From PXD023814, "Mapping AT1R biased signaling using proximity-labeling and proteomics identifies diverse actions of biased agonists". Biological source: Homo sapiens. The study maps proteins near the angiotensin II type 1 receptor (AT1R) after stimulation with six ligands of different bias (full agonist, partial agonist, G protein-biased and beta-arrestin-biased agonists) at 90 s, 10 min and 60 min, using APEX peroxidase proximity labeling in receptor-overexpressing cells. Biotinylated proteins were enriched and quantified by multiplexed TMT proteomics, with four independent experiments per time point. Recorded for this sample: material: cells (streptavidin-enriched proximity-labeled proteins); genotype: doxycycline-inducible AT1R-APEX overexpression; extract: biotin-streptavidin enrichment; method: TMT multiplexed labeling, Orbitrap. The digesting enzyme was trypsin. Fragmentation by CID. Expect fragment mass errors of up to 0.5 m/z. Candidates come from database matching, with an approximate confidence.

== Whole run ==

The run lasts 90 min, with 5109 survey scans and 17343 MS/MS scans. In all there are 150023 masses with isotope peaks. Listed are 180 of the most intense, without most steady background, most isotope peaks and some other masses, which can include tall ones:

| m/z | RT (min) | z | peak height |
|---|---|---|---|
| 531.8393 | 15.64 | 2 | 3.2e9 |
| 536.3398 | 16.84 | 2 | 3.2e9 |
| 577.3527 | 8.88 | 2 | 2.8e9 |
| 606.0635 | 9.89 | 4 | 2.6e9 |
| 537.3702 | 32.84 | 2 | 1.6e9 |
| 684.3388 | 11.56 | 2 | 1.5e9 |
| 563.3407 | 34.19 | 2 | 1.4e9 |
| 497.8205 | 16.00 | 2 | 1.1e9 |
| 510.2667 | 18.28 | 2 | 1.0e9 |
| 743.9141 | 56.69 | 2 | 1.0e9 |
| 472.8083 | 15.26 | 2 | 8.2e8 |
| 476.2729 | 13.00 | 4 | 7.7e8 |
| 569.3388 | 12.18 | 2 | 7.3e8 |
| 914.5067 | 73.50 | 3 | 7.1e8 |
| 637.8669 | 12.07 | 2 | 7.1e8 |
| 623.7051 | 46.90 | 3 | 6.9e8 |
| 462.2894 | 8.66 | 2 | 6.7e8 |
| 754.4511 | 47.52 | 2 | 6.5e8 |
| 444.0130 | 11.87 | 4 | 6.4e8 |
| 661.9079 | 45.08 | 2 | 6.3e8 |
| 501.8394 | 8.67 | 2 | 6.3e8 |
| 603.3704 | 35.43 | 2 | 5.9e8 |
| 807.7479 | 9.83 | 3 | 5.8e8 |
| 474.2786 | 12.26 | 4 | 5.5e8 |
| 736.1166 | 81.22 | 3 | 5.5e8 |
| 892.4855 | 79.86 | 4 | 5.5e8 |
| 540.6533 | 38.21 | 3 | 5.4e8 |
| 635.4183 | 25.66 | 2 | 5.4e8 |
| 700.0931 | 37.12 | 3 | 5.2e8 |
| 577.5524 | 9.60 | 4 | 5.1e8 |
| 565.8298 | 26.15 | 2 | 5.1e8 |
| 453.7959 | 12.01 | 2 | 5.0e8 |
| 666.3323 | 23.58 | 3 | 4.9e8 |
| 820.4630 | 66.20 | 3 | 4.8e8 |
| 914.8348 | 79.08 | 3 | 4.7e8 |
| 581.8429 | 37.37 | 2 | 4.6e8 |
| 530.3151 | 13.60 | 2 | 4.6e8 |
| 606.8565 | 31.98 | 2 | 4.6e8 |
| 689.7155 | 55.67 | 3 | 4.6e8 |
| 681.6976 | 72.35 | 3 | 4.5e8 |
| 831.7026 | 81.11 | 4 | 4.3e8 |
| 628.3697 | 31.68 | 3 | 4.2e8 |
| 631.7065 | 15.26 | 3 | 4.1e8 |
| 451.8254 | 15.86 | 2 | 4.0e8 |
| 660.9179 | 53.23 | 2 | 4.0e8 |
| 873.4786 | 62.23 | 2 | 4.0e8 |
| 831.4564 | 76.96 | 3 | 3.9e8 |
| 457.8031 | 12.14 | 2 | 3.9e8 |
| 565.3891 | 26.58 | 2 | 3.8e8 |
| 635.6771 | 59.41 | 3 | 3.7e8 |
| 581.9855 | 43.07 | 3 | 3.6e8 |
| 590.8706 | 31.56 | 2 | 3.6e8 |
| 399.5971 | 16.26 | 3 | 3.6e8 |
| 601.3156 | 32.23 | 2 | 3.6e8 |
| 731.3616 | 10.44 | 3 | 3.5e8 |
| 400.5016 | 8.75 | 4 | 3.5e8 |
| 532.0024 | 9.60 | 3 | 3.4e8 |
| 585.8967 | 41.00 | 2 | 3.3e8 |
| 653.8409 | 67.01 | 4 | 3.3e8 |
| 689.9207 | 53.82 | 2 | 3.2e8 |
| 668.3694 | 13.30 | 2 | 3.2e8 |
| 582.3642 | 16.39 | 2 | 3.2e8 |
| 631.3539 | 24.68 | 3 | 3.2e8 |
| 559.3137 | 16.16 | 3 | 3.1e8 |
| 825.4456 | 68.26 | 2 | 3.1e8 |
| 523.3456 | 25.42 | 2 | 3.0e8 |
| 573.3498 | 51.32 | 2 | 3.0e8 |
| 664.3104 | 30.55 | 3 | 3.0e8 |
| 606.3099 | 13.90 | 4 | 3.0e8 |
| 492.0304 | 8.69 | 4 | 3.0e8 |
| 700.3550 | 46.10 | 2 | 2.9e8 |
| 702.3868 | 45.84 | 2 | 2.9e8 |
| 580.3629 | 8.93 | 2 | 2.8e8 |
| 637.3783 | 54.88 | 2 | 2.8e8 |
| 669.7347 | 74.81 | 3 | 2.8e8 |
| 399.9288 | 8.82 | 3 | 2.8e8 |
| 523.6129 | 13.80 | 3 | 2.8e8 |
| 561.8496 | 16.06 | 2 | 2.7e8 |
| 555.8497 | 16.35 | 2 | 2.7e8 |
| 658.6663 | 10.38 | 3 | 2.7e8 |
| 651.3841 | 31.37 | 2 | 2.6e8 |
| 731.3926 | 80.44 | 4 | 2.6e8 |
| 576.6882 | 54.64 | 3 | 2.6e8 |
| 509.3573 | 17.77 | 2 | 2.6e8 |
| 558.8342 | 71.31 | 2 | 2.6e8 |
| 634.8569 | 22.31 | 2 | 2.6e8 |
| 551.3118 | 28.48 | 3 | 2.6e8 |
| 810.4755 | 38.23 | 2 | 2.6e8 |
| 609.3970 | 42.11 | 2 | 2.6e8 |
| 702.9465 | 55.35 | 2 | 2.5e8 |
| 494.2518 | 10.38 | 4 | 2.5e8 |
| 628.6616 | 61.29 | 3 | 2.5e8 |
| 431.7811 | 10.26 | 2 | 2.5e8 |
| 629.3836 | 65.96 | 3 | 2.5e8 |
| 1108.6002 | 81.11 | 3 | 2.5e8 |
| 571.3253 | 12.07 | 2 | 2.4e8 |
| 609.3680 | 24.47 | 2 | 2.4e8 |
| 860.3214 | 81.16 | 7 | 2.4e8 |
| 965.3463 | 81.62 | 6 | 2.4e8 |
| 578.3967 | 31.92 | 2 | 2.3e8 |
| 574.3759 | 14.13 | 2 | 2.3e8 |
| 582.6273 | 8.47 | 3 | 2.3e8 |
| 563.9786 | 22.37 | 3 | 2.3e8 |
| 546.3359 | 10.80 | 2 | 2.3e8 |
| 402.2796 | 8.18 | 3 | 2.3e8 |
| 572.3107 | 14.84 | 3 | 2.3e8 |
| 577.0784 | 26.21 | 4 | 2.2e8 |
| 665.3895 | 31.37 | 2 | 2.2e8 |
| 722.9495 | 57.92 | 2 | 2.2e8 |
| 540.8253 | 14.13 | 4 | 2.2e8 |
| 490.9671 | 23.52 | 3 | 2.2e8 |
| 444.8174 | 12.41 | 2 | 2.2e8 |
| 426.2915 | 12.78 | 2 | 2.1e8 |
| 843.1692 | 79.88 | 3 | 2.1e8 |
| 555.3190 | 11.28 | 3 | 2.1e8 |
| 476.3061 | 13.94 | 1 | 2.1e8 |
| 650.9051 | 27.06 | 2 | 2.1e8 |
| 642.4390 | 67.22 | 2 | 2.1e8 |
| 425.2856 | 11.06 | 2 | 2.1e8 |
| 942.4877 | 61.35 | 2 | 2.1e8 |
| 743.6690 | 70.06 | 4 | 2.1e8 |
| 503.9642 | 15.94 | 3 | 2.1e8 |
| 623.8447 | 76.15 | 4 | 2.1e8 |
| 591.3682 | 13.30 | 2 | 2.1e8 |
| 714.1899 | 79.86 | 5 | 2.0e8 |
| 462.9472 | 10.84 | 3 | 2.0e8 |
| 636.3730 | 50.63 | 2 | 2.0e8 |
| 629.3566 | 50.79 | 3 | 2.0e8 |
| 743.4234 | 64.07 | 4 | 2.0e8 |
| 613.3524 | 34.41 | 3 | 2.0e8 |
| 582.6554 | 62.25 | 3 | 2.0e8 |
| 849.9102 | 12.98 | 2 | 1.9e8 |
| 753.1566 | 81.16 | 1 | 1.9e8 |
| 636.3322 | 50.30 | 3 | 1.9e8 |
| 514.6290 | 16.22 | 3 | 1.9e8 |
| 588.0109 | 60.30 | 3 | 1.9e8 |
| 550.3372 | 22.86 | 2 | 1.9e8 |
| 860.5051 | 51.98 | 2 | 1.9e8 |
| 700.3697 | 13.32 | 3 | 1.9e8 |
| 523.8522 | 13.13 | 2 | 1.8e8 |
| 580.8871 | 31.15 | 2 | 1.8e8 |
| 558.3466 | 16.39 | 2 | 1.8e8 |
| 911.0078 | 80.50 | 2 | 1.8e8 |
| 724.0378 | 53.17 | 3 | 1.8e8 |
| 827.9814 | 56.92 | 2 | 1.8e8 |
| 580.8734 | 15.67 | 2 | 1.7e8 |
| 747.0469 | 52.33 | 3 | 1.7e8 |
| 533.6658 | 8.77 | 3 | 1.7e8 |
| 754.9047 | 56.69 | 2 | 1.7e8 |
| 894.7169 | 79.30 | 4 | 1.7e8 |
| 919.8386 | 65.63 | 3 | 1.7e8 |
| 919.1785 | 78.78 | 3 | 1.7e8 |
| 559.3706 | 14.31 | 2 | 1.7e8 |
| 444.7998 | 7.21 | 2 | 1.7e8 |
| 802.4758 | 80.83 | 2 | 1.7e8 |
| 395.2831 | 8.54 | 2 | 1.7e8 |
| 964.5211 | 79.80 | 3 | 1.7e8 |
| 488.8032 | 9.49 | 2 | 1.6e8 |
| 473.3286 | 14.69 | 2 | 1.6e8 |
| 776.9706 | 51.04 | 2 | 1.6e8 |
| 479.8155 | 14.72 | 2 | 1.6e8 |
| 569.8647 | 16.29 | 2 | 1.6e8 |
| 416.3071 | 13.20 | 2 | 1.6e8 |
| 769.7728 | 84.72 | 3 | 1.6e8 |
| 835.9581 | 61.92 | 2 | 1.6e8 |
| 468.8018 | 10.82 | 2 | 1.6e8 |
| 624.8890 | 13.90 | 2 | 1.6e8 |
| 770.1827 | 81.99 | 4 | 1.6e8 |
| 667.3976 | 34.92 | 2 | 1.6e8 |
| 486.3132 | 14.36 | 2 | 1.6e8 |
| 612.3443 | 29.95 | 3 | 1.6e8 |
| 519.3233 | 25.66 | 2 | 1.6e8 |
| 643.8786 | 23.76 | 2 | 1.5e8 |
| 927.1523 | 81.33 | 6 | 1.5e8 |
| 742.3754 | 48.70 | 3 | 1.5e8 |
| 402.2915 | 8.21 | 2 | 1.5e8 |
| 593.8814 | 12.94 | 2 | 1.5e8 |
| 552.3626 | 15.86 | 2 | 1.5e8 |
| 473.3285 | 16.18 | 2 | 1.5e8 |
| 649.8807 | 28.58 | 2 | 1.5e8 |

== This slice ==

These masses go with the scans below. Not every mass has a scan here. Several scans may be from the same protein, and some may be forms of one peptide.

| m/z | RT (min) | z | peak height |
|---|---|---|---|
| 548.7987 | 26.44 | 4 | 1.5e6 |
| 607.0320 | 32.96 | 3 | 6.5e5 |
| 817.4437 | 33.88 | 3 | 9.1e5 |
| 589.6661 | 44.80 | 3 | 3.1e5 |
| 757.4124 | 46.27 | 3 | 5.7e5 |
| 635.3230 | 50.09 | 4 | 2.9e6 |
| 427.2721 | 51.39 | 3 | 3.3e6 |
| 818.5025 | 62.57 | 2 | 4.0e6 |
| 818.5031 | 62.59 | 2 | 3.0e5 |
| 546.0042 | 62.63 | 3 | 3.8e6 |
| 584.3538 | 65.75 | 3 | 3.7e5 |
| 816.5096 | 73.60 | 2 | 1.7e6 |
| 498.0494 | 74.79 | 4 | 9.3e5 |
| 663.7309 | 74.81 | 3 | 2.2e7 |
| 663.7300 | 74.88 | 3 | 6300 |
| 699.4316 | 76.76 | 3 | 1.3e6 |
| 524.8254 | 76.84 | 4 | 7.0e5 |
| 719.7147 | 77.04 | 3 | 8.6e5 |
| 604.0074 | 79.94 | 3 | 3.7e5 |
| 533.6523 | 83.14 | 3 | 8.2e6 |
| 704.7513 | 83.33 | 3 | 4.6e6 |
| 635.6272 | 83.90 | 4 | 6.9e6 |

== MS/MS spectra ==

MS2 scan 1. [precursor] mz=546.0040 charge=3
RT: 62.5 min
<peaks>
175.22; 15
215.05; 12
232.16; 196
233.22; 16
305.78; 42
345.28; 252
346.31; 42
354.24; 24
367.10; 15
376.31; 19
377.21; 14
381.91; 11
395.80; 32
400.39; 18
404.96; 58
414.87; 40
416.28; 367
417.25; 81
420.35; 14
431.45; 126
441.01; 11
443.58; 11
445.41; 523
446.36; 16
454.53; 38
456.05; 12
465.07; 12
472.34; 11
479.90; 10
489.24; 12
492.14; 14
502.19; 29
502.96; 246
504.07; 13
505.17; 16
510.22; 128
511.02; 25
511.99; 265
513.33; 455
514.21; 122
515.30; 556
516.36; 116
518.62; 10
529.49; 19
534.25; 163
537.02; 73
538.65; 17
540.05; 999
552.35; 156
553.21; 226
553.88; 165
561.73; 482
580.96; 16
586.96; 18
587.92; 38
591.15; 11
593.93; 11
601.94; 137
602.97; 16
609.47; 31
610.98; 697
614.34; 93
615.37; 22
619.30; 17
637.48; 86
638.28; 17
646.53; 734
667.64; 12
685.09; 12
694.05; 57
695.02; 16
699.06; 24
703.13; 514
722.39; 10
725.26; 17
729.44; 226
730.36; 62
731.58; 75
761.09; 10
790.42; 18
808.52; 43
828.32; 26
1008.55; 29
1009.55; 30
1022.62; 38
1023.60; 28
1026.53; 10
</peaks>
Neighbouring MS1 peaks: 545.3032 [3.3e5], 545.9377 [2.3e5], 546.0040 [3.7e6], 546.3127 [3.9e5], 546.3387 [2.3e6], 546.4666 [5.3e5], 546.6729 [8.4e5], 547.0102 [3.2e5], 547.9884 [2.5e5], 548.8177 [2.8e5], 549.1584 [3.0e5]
Ranking:
1. (+229.16)-AVLPPTVDVVALGR - 0.99
From: NHS-like protein 3 (NHSL3, Q9P206)
Annotation:
m/z 232.16: y2
m/z 345.28: y3
m/z 416.28: y4
m/z 515.30: y5
m/z 614.34: y6
m/z 729.44: y7
m/z 414.87: y8++
m/z 513.33: b3
m/z 808.52: b6
m/z 454.53: b7++
m/z 1022.62: b8
m/z 511.99: b8++
m/z 561.73: b9++
m/z 610.98: b10++
m/z 646.53: b11++
m/z 703.13: b12++
m/z 731.58: b13++
m/z 1008.55: y10-H2O
m/z 1009.55: y10-NH3
m/z 445.41: b7-H2O++
m/z 502.96: b8-H2O++
m/z 552.35: b9-H2O++
m/z 601.94: b10-H2O++
m/z 637.48: b11-H2O++
m/z 694.05: b12-H2O++
m/z 540.05: prec-H2O+++
m/z 417.25: y4 isotope
m/z 514.21: b3 isotope
m/z 516.36: y5 isotope
m/z 615.37: y6 isotope
m/z 730.36: y7 isotope
m/z 1023.60: b8 isotope

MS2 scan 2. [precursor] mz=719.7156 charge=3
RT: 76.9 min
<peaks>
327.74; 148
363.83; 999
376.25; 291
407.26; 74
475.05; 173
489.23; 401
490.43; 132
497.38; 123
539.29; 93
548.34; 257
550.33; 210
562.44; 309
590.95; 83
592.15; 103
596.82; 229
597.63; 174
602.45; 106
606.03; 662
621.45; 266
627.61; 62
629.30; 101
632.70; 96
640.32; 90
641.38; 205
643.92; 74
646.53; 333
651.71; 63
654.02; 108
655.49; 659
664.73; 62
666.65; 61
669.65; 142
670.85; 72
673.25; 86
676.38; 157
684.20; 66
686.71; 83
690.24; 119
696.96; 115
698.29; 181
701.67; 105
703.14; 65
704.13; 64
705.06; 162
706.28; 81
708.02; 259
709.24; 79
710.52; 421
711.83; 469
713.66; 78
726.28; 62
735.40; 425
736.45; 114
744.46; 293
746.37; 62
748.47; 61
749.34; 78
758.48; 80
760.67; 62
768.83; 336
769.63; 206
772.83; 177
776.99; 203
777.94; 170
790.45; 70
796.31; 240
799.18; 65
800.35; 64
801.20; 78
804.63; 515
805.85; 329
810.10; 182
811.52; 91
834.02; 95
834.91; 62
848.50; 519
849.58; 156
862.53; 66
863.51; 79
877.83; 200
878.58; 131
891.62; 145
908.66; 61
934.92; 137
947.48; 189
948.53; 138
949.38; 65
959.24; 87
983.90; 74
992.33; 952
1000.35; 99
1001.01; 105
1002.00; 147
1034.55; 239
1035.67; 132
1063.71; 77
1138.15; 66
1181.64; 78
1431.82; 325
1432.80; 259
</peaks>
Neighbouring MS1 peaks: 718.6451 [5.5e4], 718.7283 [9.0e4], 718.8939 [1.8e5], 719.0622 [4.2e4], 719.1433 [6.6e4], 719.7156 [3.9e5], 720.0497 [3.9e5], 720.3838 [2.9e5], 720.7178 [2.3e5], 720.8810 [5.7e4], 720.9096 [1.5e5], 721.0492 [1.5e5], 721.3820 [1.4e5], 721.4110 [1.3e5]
Ranking:
1. (+229.16)-RQPDSYFSVLNAFIDR - 0.99
From: Cysteine protease ATG4B (ATG4B, Q9Y4P1)
Annotation:
m/z 550.33: y4
m/z 621.45: y5
m/z 735.40: y6
m/z 848.50: y7
m/z 947.48: y8
m/z 1034.55: y9
m/z 1181.64: y10
m/z 1431.82: y12
m/z 363.83: b4++
m/z 407.26: b5++
m/z 489.23: b6++
m/z 562.44: b7++
m/z 606.03: b8++
m/z 655.49: b9++
m/z 711.83: b10++
m/z 768.83: b11++
m/z 804.63: b12++
m/z 992.33: b15++
m/z 497.38: b2-NH3
m/z 596.82: b8-H2O++
m/z 646.53: b9-H2O++
m/z 736.45: y6 isotope
m/z 849.58: y7 isotope
m/z 948.53: y8 isotope
m/z 1035.67: y9 isotope
m/z 1432.80: y12 isotope

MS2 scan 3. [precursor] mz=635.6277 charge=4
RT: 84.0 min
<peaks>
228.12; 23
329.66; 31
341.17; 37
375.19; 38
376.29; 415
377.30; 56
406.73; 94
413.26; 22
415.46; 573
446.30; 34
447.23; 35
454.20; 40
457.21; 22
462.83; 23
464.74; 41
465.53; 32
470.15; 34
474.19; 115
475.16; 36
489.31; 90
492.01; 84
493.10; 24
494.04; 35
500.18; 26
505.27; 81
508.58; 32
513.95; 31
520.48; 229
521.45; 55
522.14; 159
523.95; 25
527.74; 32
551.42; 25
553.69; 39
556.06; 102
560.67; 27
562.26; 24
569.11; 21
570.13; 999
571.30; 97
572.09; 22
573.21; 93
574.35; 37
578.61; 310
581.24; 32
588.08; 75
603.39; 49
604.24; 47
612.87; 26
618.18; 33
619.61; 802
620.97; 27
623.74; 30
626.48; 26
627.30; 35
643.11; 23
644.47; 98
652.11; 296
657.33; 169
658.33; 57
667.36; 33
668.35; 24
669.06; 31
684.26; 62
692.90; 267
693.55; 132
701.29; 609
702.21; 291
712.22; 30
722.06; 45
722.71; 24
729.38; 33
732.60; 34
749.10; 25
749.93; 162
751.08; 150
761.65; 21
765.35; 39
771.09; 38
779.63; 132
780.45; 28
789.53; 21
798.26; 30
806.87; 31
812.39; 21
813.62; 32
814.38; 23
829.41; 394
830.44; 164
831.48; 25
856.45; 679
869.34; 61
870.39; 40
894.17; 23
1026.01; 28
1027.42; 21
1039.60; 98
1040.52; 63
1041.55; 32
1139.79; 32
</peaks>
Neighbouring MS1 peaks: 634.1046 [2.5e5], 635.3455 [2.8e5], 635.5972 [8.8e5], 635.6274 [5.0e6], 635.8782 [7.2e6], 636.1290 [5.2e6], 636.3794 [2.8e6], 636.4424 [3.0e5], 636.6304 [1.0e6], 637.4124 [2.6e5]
Ranking:
1. (+229.16)-NLISPDLGVVFLNVPENLK(+229.16) - 0.99
From: Microtubule-associated protein 1B (MAP1B, P46821)
Annotation:
m/z 376.29: y1
m/z 489.31: y2
m/z 603.39: y3
m/z 829.41: y5
m/z 415.46: y5++
m/z 578.61: y8++
m/z 652.11: y9++
m/z 701.29: y10++
m/z 779.63: y12++
m/z 457.21: b2
m/z 657.33: b4
m/z 869.34: b6
m/z 492.01: b7++
m/z 1039.60: b8
m/z 520.48: b8++
m/z 619.61: b10++
m/z 749.93: b12++
m/z 856.45: b14++
m/z 570.13: b9++ or b3
m/z 377.30: y1 isotope
m/z 658.33: b4 isotope
m/z 830.44: y5 isotope
m/z 870.39: b6 isotope
m/z 1040.52: b8 isotope

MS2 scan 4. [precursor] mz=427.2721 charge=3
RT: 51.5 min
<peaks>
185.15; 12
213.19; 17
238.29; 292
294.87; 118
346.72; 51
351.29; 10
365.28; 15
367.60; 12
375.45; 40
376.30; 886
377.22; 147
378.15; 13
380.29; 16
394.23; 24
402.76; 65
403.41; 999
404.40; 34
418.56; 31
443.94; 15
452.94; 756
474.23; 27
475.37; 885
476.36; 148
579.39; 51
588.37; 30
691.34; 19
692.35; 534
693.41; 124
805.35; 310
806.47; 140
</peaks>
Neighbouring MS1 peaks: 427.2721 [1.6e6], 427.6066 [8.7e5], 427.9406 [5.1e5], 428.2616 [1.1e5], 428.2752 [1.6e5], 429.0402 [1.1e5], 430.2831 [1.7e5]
Ranking:
1. (+229.16)-SFDLLVK(+229.16) - 0.80
2. (+229.16)-M(+15.99)VIITTK(+229.16) - 0.15
The fragments do not clearly separate these candidates.
From: Calcyclin-binding protein (CACYBP, Q9HB71), if the peptide is right
Annotation (top candidate):
m/z 376.30: y1
m/z 475.37: y2
m/z 238.29: y2++
m/z 588.37: y3
m/z 294.87: y3++
m/z 579.39: b3
m/z 692.35: b4
m/z 346.72: b4++
m/z 805.35: b5
m/z 403.41: b5++
m/z 452.94: b6++
m/z 394.23: b5-H2O++
m/z 377.22: y1 isotope
m/z 476.36: y2 isotope
m/z 693.41: b4 isotope
m/z 806.47: b5 isotope

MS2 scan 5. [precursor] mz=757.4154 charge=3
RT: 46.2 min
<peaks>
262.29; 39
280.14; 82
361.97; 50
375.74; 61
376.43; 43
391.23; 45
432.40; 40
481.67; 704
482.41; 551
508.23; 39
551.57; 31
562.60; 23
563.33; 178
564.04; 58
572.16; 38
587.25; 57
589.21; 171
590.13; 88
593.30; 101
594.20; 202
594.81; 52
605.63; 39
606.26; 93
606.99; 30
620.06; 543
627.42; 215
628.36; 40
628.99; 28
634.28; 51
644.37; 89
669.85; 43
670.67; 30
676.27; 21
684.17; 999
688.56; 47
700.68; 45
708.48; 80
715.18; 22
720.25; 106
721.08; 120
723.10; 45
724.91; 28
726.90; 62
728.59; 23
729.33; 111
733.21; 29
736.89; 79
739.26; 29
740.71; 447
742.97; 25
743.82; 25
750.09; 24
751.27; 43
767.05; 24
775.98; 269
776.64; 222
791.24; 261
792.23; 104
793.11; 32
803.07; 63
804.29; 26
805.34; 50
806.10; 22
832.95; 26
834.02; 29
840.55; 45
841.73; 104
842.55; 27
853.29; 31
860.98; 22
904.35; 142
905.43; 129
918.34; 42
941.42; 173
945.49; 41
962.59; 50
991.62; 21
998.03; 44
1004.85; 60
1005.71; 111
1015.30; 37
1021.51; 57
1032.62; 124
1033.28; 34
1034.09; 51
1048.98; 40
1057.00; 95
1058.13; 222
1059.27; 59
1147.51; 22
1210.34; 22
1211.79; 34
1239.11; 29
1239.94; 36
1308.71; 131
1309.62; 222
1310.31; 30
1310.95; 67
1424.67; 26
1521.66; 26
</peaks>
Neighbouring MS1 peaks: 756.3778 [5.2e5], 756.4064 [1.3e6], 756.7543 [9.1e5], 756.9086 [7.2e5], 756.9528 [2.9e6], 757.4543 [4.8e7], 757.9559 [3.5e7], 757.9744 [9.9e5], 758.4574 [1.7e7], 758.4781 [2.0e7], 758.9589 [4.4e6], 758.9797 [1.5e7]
Ranking:
1. (+229.16)-K(+229.16)YPDYIQIAMPTESR - 0.99
From: Phosphatidylcholine:ceramide cholinephosphotransferase 2 (SGMS2, Q8NHU3)
Annotation:
m/z 391.23: y3
m/z 589.21: y5
m/z 720.25: y6
m/z 791.24: y7
m/z 904.35: y8
m/z 1308.71: y11
m/z 962.59: b4
m/z 481.67: b4++
m/z 563.33: b5++
m/z 620.06: b6++
m/z 684.17: b7++
m/z 740.71: b8++
m/z 775.98: b9++
m/z 841.73: b10++
m/z 572.16: y5-NH3
m/z 945.49: b4-NH3
m/z 590.13: y5 isotope
m/z 792.23: y7 isotope

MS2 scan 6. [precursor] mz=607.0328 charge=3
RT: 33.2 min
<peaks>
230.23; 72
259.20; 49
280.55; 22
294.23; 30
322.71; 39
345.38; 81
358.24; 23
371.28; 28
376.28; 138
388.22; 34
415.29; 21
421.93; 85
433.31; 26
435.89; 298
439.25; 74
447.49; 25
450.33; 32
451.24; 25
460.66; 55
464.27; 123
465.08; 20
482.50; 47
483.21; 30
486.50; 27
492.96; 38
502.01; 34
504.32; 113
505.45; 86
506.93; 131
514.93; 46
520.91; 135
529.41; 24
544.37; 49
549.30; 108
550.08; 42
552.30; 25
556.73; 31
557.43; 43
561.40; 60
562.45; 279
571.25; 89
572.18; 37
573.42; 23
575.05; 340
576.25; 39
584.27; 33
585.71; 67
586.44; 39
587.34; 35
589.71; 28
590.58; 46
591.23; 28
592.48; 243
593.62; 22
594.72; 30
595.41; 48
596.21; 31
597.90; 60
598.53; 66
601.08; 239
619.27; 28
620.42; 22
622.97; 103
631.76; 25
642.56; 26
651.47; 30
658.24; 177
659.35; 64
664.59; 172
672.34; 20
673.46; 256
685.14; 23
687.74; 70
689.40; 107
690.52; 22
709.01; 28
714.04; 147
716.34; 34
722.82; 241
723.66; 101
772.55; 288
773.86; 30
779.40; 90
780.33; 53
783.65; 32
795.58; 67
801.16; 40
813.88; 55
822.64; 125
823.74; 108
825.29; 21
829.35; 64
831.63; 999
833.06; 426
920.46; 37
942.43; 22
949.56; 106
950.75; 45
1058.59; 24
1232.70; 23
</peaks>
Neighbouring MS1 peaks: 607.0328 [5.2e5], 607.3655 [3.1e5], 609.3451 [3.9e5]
Ranking:
1. (+229.16)-K(+229.16)GPEGLGFTVVTR - 0.99
From: Partitioning defective 3 homolog B (PARD3B, Q8TEW8)
Annotation:
m/z 575.05: y5
m/z 779.40: y7
m/z 949.56: y9
m/z 1232.70: y12
m/z 435.89: b4++
m/z 464.27: b5++
m/z 520.91: b6++
m/z 549.30: b7++
m/z 622.97: b8++
m/z 673.46: b9++
m/z 722.82: b10++
m/z 772.55: b11++
m/z 664.59: b9-H2O++
m/z 714.04: b10-H2O++
m/z 601.08: prec-H2O+++
m/z 780.33: y7 isotope
m/z 950.75: y9 isotope

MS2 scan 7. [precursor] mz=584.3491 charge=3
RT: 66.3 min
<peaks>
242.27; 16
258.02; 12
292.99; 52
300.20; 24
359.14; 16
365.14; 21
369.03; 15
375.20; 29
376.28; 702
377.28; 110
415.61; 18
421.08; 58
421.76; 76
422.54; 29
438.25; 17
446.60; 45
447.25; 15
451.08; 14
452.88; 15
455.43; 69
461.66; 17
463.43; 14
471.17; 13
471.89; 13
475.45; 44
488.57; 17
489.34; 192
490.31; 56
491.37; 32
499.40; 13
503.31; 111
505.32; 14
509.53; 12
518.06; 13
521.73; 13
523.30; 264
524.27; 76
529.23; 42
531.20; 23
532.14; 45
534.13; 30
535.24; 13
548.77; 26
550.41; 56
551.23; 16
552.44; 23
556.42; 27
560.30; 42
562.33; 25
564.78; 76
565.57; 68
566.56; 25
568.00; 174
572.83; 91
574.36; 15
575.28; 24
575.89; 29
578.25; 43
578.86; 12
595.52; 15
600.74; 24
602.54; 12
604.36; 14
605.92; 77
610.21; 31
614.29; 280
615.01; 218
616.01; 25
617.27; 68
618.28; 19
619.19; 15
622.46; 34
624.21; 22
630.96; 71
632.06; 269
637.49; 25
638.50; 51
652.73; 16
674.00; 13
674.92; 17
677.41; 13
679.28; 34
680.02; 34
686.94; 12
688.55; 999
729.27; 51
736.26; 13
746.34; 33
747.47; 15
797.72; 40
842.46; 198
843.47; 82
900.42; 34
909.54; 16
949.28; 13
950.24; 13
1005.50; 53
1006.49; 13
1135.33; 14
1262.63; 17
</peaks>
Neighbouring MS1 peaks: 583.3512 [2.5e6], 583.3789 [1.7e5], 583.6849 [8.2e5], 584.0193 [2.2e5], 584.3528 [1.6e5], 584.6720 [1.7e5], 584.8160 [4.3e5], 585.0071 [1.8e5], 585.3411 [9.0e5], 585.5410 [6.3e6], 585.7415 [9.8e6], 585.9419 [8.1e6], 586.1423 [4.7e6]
Ranking:
1. (+229.16)-EGLSLIYEQLK(+229.16) - 0.99
From: Regulator of nonsense transcripts 2 (UPF2, Q9HAU5)
Annotation:
m/z 376.28: y1
m/z 489.34: y2
m/z 617.27: y3
m/z 746.34: y4
m/z 455.43: y5++
m/z 529.23: b3
m/z 365.14: b5++
m/z 842.46: b6
m/z 421.76: b6++
m/z 1005.50: b7
m/z 568.00: b8++
m/z 632.06: b9++
m/z 688.55: b10++
m/z 377.28: y1 isotope
m/z 490.31: y2 isotope
m/z 618.28: y3 isotope
m/z 747.47: y4 isotope
m/z 843.47: b6 isotope
m/z 1006.49: b7 isotope

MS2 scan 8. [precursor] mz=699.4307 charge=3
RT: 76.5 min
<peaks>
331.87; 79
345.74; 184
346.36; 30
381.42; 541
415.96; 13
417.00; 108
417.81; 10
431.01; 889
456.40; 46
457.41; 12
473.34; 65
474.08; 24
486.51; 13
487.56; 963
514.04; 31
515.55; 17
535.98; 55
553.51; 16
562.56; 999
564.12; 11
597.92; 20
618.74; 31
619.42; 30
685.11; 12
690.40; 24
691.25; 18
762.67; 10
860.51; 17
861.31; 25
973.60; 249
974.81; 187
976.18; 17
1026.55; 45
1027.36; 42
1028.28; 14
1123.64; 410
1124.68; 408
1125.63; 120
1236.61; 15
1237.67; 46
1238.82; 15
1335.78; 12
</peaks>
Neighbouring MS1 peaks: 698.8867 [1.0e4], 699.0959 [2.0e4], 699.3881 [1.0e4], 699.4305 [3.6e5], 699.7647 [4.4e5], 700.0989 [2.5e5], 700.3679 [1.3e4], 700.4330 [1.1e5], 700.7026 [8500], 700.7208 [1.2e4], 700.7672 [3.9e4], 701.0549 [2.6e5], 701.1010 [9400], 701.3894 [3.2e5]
Ranking:
1. (+229.16)-LIPHAVLPPTVDVVALGR - 0.99
From: NHS-like protein 3 (NHSL3, Q9P206)
Annotation:
m/z 1026.55: y10
m/z 514.04: y10++
m/z 1123.64: y11
m/z 562.56: y11++
m/z 618.74: y12++
m/z 1335.78: y13
m/z 456.40: b2
m/z 690.40: b4
m/z 345.74: b4++
m/z 381.42: b5++
m/z 860.51: b6
m/z 431.01: b6++
m/z 973.60: b7
m/z 487.56: b7++
m/z 535.98: b8++
m/z 457.41: b2 isotope

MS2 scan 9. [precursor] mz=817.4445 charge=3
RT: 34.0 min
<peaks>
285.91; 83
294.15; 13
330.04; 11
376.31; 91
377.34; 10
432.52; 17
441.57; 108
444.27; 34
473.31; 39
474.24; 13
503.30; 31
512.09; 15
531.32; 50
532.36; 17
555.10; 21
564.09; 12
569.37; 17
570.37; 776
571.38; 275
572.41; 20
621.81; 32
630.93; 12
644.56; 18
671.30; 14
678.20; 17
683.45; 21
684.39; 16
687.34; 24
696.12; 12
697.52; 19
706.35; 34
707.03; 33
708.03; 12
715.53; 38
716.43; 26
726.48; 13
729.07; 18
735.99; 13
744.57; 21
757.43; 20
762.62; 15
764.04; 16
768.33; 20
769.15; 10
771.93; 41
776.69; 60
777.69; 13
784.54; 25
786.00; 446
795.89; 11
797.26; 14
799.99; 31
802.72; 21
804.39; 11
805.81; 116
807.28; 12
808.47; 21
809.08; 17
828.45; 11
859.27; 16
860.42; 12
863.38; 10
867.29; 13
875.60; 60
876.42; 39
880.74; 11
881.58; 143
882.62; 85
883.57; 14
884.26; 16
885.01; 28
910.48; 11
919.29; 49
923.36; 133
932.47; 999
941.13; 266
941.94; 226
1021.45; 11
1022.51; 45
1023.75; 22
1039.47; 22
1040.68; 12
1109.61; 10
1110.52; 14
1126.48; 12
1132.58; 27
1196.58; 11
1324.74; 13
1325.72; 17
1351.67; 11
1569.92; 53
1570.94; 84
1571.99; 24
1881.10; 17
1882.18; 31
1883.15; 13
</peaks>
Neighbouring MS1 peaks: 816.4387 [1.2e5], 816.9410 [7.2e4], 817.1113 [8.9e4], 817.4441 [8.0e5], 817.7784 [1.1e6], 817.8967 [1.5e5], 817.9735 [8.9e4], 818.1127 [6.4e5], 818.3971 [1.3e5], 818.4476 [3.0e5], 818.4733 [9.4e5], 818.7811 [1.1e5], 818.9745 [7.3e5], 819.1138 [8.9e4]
Ranking:
1. (+229.16)-TLSPSSGYSSQSGTPTLPPK(+229.16) - 0.99
From: NHS-like protein 3 (NHSL3, Q9P206)
Annotation:
m/z 376.31: y1
m/z 473.31: y2
m/z 570.37: y3
m/z 285.91: y3++
m/z 683.45: y4
m/z 784.54: y5
m/z 881.58: y6
m/z 441.57: y6++
m/z 1039.47: y8
m/z 444.27: b2
m/z 531.32: b3
m/z 1022.51: b8
m/z 1196.58: b10
m/z 1569.92: b14
m/z 941.13: b17++
m/z 875.60: b16-H2O++
m/z 932.47: b17-H2O++
m/z 503.30: a3
m/z 687.34: a5
m/z 377.34: y1 isotope
m/z 474.24: y2 isotope
m/z 532.36: b3 isotope
m/z 571.38: y3 isotope
m/z 882.62: y6 isotope

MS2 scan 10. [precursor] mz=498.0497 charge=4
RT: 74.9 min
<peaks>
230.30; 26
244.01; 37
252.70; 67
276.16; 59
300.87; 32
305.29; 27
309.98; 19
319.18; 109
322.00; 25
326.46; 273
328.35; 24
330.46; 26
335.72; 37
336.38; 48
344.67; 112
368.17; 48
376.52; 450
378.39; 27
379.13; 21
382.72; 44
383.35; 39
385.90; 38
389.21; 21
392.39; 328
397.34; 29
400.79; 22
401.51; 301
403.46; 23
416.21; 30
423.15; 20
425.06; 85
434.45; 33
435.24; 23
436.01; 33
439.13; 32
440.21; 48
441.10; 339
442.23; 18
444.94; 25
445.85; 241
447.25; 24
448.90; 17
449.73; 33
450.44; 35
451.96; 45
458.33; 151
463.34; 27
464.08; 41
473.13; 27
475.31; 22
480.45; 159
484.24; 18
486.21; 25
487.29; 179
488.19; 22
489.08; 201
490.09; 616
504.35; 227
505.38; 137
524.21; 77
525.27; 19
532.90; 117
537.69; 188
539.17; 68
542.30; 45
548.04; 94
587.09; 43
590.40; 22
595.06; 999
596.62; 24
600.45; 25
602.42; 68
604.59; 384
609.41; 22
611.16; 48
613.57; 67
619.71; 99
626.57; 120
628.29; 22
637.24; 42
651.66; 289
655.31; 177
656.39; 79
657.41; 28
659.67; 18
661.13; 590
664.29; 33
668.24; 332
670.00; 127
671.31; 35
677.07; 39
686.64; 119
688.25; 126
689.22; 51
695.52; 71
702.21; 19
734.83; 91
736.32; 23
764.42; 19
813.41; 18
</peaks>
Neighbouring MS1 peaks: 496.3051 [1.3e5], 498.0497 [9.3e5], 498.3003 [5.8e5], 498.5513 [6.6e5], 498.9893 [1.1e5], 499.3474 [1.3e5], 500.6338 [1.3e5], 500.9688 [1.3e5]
Ranking:
1. (+229.16)-SVGNTIDPVILFQK(+229.16) - 0.99
From: Microtubule-associated protein 1B (MAP1B, P46821)
Annotation:
m/z 376.52: y1
m/z 504.35: y2
m/z 326.46: y3++
m/z 489.08: y6++
m/z 537.69: y7++
m/z 595.06: y8++
m/z 401.51: b6++
m/z 670.00: b11++
m/z 548.04: b9-H2O++
m/z 604.59: b10-H2O++
m/z 661.13: b11-H2O++
m/z 651.66: y9++ or y3

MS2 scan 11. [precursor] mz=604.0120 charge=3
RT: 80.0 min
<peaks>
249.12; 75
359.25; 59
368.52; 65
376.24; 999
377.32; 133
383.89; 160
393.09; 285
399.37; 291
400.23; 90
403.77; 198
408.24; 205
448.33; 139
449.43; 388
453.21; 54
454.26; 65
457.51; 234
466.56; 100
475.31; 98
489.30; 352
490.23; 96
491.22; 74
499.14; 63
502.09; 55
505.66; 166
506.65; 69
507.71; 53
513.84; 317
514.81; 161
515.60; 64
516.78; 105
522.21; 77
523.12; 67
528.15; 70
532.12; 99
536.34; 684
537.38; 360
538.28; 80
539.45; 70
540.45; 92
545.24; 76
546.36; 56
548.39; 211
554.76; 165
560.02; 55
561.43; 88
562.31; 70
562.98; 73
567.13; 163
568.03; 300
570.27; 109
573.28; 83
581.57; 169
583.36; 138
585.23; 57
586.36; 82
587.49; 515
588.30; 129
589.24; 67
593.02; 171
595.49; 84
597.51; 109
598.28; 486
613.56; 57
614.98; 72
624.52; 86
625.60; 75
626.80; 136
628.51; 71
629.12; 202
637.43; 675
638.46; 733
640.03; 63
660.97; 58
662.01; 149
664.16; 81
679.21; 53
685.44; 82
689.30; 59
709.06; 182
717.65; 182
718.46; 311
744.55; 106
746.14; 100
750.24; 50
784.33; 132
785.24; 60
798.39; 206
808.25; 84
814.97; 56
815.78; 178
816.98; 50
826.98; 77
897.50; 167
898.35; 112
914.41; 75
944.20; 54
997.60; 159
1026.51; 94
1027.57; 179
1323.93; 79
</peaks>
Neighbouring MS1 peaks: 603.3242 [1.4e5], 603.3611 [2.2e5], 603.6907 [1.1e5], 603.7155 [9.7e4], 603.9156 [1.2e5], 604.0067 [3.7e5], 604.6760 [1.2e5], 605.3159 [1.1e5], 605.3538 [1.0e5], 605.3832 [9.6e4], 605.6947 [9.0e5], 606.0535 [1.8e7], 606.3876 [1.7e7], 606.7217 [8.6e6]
Ranking:
1. (+229.16)-LDQVLVEFTC(+57.02)K(+229.16) - 0.99
From: Exostosin-like 3 (EXTL3, O43909)
Annotation:
m/z 376.24: y1
m/z 536.34: y2
m/z 637.43: y3
m/z 784.33: y4
m/z 457.51: y5++
m/z 586.36: b3
m/z 685.44: b4
m/z 798.39: b5
m/z 897.50: b6
m/z 449.43: b6++
m/z 1026.51: b7
m/z 513.84: b7++
m/z 587.49: b8++
m/z 359.25: y1-NH3
m/z 709.06: b10-H2O++
m/z 598.28: prec-H2O+++
m/z 377.32: y1 isotope
m/z 785.24: y4 isotope
m/z 898.35: b6 isotope

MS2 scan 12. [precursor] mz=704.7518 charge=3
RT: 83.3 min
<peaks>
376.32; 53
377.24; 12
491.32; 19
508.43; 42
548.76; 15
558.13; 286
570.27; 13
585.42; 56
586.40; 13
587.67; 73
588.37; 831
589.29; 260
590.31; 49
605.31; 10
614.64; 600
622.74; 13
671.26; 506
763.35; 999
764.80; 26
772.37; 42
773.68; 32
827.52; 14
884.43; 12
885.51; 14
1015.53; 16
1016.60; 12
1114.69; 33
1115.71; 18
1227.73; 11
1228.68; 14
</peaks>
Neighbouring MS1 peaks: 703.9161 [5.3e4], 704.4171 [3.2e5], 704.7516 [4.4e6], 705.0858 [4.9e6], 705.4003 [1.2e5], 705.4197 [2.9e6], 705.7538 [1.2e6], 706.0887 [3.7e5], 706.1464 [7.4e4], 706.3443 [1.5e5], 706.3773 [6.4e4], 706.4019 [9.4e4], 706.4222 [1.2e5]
Ranking:
1. (+229.16)-LLEPSDMVLLAIPDK(+229.16) - 0.99
From: EH domain-binding protein 1 (EHBP1, Q8NDI1)
Annotation:
m/z 376.32: y1
m/z 491.32: y2
m/z 588.37: y3
m/z 772.37: y5
m/z 764.80: y12++
m/z 585.42: b3
m/z 1015.53: b7
m/z 508.43: b7++
m/z 1114.69: b8
m/z 558.13: b8++
m/z 1227.73: b9
m/z 671.26: b10++
m/z 763.35: b12++
m/z 614.64: b9++ or y9++
m/z 377.24: y1 isotope
m/z 586.40: b3 isotope
m/z 589.29: y3 isotope
m/z 1016.60: b7 isotope
m/z 1115.71: b8 isotope

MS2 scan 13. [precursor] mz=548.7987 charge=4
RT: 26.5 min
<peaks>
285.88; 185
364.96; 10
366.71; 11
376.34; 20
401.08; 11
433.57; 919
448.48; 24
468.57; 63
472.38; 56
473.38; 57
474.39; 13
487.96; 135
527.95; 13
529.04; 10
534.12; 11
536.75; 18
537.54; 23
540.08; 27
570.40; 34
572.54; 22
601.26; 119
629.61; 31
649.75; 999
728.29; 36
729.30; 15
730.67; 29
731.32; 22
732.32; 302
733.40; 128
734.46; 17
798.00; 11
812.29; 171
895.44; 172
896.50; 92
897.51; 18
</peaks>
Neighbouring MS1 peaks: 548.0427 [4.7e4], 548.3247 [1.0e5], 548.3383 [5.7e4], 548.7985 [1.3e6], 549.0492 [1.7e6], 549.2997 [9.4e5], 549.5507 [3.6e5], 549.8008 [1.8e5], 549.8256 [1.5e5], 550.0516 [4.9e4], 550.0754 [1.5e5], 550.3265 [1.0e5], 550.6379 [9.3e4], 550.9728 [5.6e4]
Ranking:
1. (+229.16)-ELPYYPGAHPMHPPK(+229.16) - 0.99
From: Partitioning defective 3 homolog B (PARD3B, Q8TEW8)
Annotation:
m/z 376.34: y1
m/z 473.38: y2
m/z 570.40: y3
m/z 285.88: y3++
m/z 572.54: y8++
m/z 601.26: y9++
m/z 649.75: y10++
m/z 433.57: y10+++
m/z 487.96: y11+++
m/z 472.38: b2
m/z 732.32: b4
m/z 895.44: b5
m/z 629.61: b9++
m/z 812.29: b12++ or y12++
m/z 474.39: y2 isotope
m/z 733.40: b4 isotope
m/z 896.50: b5 isotope

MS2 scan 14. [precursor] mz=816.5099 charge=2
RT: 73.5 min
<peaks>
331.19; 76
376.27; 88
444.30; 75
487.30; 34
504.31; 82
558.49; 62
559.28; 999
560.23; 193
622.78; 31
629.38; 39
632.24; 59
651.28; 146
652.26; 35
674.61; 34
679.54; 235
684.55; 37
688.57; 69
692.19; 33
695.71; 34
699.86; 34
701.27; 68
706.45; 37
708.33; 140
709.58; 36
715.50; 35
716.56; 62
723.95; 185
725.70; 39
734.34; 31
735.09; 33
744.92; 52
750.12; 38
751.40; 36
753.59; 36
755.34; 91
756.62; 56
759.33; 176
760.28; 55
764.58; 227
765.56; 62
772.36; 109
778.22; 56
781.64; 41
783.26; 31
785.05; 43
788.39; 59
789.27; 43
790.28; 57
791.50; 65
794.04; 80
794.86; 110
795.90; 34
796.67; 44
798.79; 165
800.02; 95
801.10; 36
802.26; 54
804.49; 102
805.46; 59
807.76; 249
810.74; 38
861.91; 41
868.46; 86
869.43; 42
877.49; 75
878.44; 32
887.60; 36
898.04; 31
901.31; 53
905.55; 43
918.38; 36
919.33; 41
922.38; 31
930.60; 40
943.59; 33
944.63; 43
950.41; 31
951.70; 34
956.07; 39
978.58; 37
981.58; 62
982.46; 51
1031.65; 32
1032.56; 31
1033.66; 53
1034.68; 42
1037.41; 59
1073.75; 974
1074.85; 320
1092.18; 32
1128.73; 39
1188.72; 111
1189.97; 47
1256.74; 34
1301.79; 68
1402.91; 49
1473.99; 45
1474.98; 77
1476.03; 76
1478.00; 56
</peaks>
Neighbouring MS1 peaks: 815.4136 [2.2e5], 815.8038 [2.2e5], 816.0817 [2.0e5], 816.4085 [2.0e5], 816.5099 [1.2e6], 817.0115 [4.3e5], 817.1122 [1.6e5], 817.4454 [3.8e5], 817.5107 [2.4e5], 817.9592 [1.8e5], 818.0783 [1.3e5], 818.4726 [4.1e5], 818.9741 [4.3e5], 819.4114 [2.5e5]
Ranking:
1. (+229.16)-TIDPVILFQK(+229.16) - 0.99
From: Microtubule-associated protein 1B (MAP1B, P46821)
Annotation:
m/z 376.27: y1
m/z 504.31: y2
m/z 651.28: y3
m/z 764.58: y4
m/z 877.49: y5
m/z 1073.75: y7
m/z 1188.72: y8
m/z 1301.79: y9
m/z 331.19: b1
m/z 444.30: b2
m/z 559.28: b3
m/z 755.34: b5
m/z 868.46: b6
m/z 981.58: b7
m/z 1128.73: b8
m/z 1256.74: b9
m/z 487.30: y2-NH3
m/z 807.76: prec-H2O++
m/z 560.23: b3 isotope
m/z 652.26: y3 isotope
m/z 765.56: y4 isotope
m/z 869.43: b6 isotope
m/z 878.44: y5 isotope
m/z 1074.85: y7 isotope

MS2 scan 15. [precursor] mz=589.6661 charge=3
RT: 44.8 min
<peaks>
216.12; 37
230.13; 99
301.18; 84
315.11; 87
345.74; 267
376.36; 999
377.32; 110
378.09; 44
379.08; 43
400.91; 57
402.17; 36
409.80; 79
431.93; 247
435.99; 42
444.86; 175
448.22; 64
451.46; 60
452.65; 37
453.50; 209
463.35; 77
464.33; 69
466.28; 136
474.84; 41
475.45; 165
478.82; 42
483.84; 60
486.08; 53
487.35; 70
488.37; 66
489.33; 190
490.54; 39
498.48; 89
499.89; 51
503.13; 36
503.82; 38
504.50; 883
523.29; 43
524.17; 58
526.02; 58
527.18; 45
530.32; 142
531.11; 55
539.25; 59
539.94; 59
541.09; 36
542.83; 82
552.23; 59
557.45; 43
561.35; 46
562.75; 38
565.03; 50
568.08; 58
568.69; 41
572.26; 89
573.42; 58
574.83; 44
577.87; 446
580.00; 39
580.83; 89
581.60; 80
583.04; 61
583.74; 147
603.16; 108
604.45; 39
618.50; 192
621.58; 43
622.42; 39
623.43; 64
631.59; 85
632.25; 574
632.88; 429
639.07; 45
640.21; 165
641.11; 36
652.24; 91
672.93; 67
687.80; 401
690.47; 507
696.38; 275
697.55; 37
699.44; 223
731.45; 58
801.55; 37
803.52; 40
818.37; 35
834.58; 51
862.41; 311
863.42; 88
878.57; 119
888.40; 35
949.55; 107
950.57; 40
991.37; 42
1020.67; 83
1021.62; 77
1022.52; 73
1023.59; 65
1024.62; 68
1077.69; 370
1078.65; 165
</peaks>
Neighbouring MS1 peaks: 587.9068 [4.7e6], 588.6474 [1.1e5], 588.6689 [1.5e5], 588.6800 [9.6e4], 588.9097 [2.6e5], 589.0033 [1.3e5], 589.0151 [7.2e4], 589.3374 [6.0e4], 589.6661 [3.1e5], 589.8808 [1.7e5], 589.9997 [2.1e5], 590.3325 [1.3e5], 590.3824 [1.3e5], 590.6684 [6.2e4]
Ranking:
1. (+229.16)-NLELYSQWQK(+229.16) - 0.99
From: DmX-like protein 1 (DMXL1, Q9Y485)
Annotation:
m/z 376.36: y1
m/z 504.50: y2
m/z 690.47: y3
m/z 345.74: y3++
m/z 453.50: y5++
m/z 699.44: b4
m/z 862.41: b5
m/z 431.93: b5++
m/z 949.55: b6
m/z 475.45: b6++
m/z 1077.69: b7
m/z 632.25: b8++
m/z 696.38: b9++
m/z 466.28: b6-H2O++
m/z 530.32: b7-H2O++
m/z 687.80: b9-H2O++
m/z 583.74: prec-H2O+++
m/z 377.32: y1 isotope
m/z 863.42: b5 isotope
m/z 950.57: b6 isotope
m/z 1078.65: b7 isotope

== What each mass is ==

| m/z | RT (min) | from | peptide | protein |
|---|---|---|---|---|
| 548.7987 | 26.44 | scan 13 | (+229.16)-ELPYYPGAHPMHPPK(+229.16) | PARD3B |
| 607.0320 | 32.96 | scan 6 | (+229.16)-K(+229.16)GPEGLGFTVVTR | PARD3B |
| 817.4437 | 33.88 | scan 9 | (+229.16)-TLSPSSGYSSQSGTPTLPPK(+229.16) | NHSL3 |
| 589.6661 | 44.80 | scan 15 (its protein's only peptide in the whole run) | (+229.16)-NLELYSQWQK(+229.16) | DMXL1 (rests on one peptide) |
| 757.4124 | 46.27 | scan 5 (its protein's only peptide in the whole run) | (+229.16)-K(+229.16)YPDYIQIAMPTESR | SGMS2 (rests on one peptide) |
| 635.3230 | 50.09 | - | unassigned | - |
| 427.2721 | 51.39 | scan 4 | (+229.16)-SFDLLVK(+229.16) (uncertain) | CACYBP, if the peptide is right |
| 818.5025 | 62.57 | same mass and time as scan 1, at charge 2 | (+229.16)-AVLPPTVDVVALGR | NHSL3 |
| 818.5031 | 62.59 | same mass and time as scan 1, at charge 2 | (+229.16)-AVLPPTVDVVALGR | NHSL3 |
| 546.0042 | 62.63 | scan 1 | (+229.16)-AVLPPTVDVVALGR | NHSL3 |
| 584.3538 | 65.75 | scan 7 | (+229.16)-EGLSLIYEQLK(+229.16) | UPF2 |
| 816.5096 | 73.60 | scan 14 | (+229.16)-TIDPVILFQK(+229.16) | MAP1B |
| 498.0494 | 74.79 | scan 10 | (+229.16)-SVGNTIDPVILFQK(+229.16) | MAP1B |
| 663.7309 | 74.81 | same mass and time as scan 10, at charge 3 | (+229.16)-SVGNTIDPVILFQK(+229.16) | MAP1B |
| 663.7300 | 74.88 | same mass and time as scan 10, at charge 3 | (+229.16)-SVGNTIDPVILFQK(+229.16) | MAP1B |
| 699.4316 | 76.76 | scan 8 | (+229.16)-LIPHAVLPPTVDVVALGR | NHSL3 |
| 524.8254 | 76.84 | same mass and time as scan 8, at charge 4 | (+229.16)-LIPHAVLPPTVDVVALGR | NHSL3 |
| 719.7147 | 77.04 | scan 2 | (+229.16)-RQPDSYFSVLNAFIDR | ATG4B |
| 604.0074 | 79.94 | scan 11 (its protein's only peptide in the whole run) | (+229.16)-LDQVLVEFTC(+57.02)K(+229.16) | EXTL3 (rests on one peptide) |
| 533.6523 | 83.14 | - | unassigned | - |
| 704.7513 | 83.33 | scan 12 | (+229.16)-LLEPSDMVLLAIPDK(+229.16) | EHBP1 |
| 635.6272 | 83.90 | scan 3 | (+229.16)-NLISPDLGVVFLNVPENLK(+229.16) | MAP1B |

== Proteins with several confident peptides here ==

- Scans 1, 8 and 9: 3 peptides of NHS-like protein 3 (NHSL3, Q9P206). These scans cover residues 295-312 and 518-537 of its 1035 residues.
- Scans 3, 10 and 14: 3 peptides of Microtubule-associated protein 1B (MAP1B, P46821). These scans cover residues 348-366 and 401-414 of its 2468 residues.
- Scans 6 and 13: 2 peptides of Partitioning defective 3 homolog B (PARD3B, Q8TEW8). These scans cover residues 388-400 and 1109-1123 of its 1205 residues.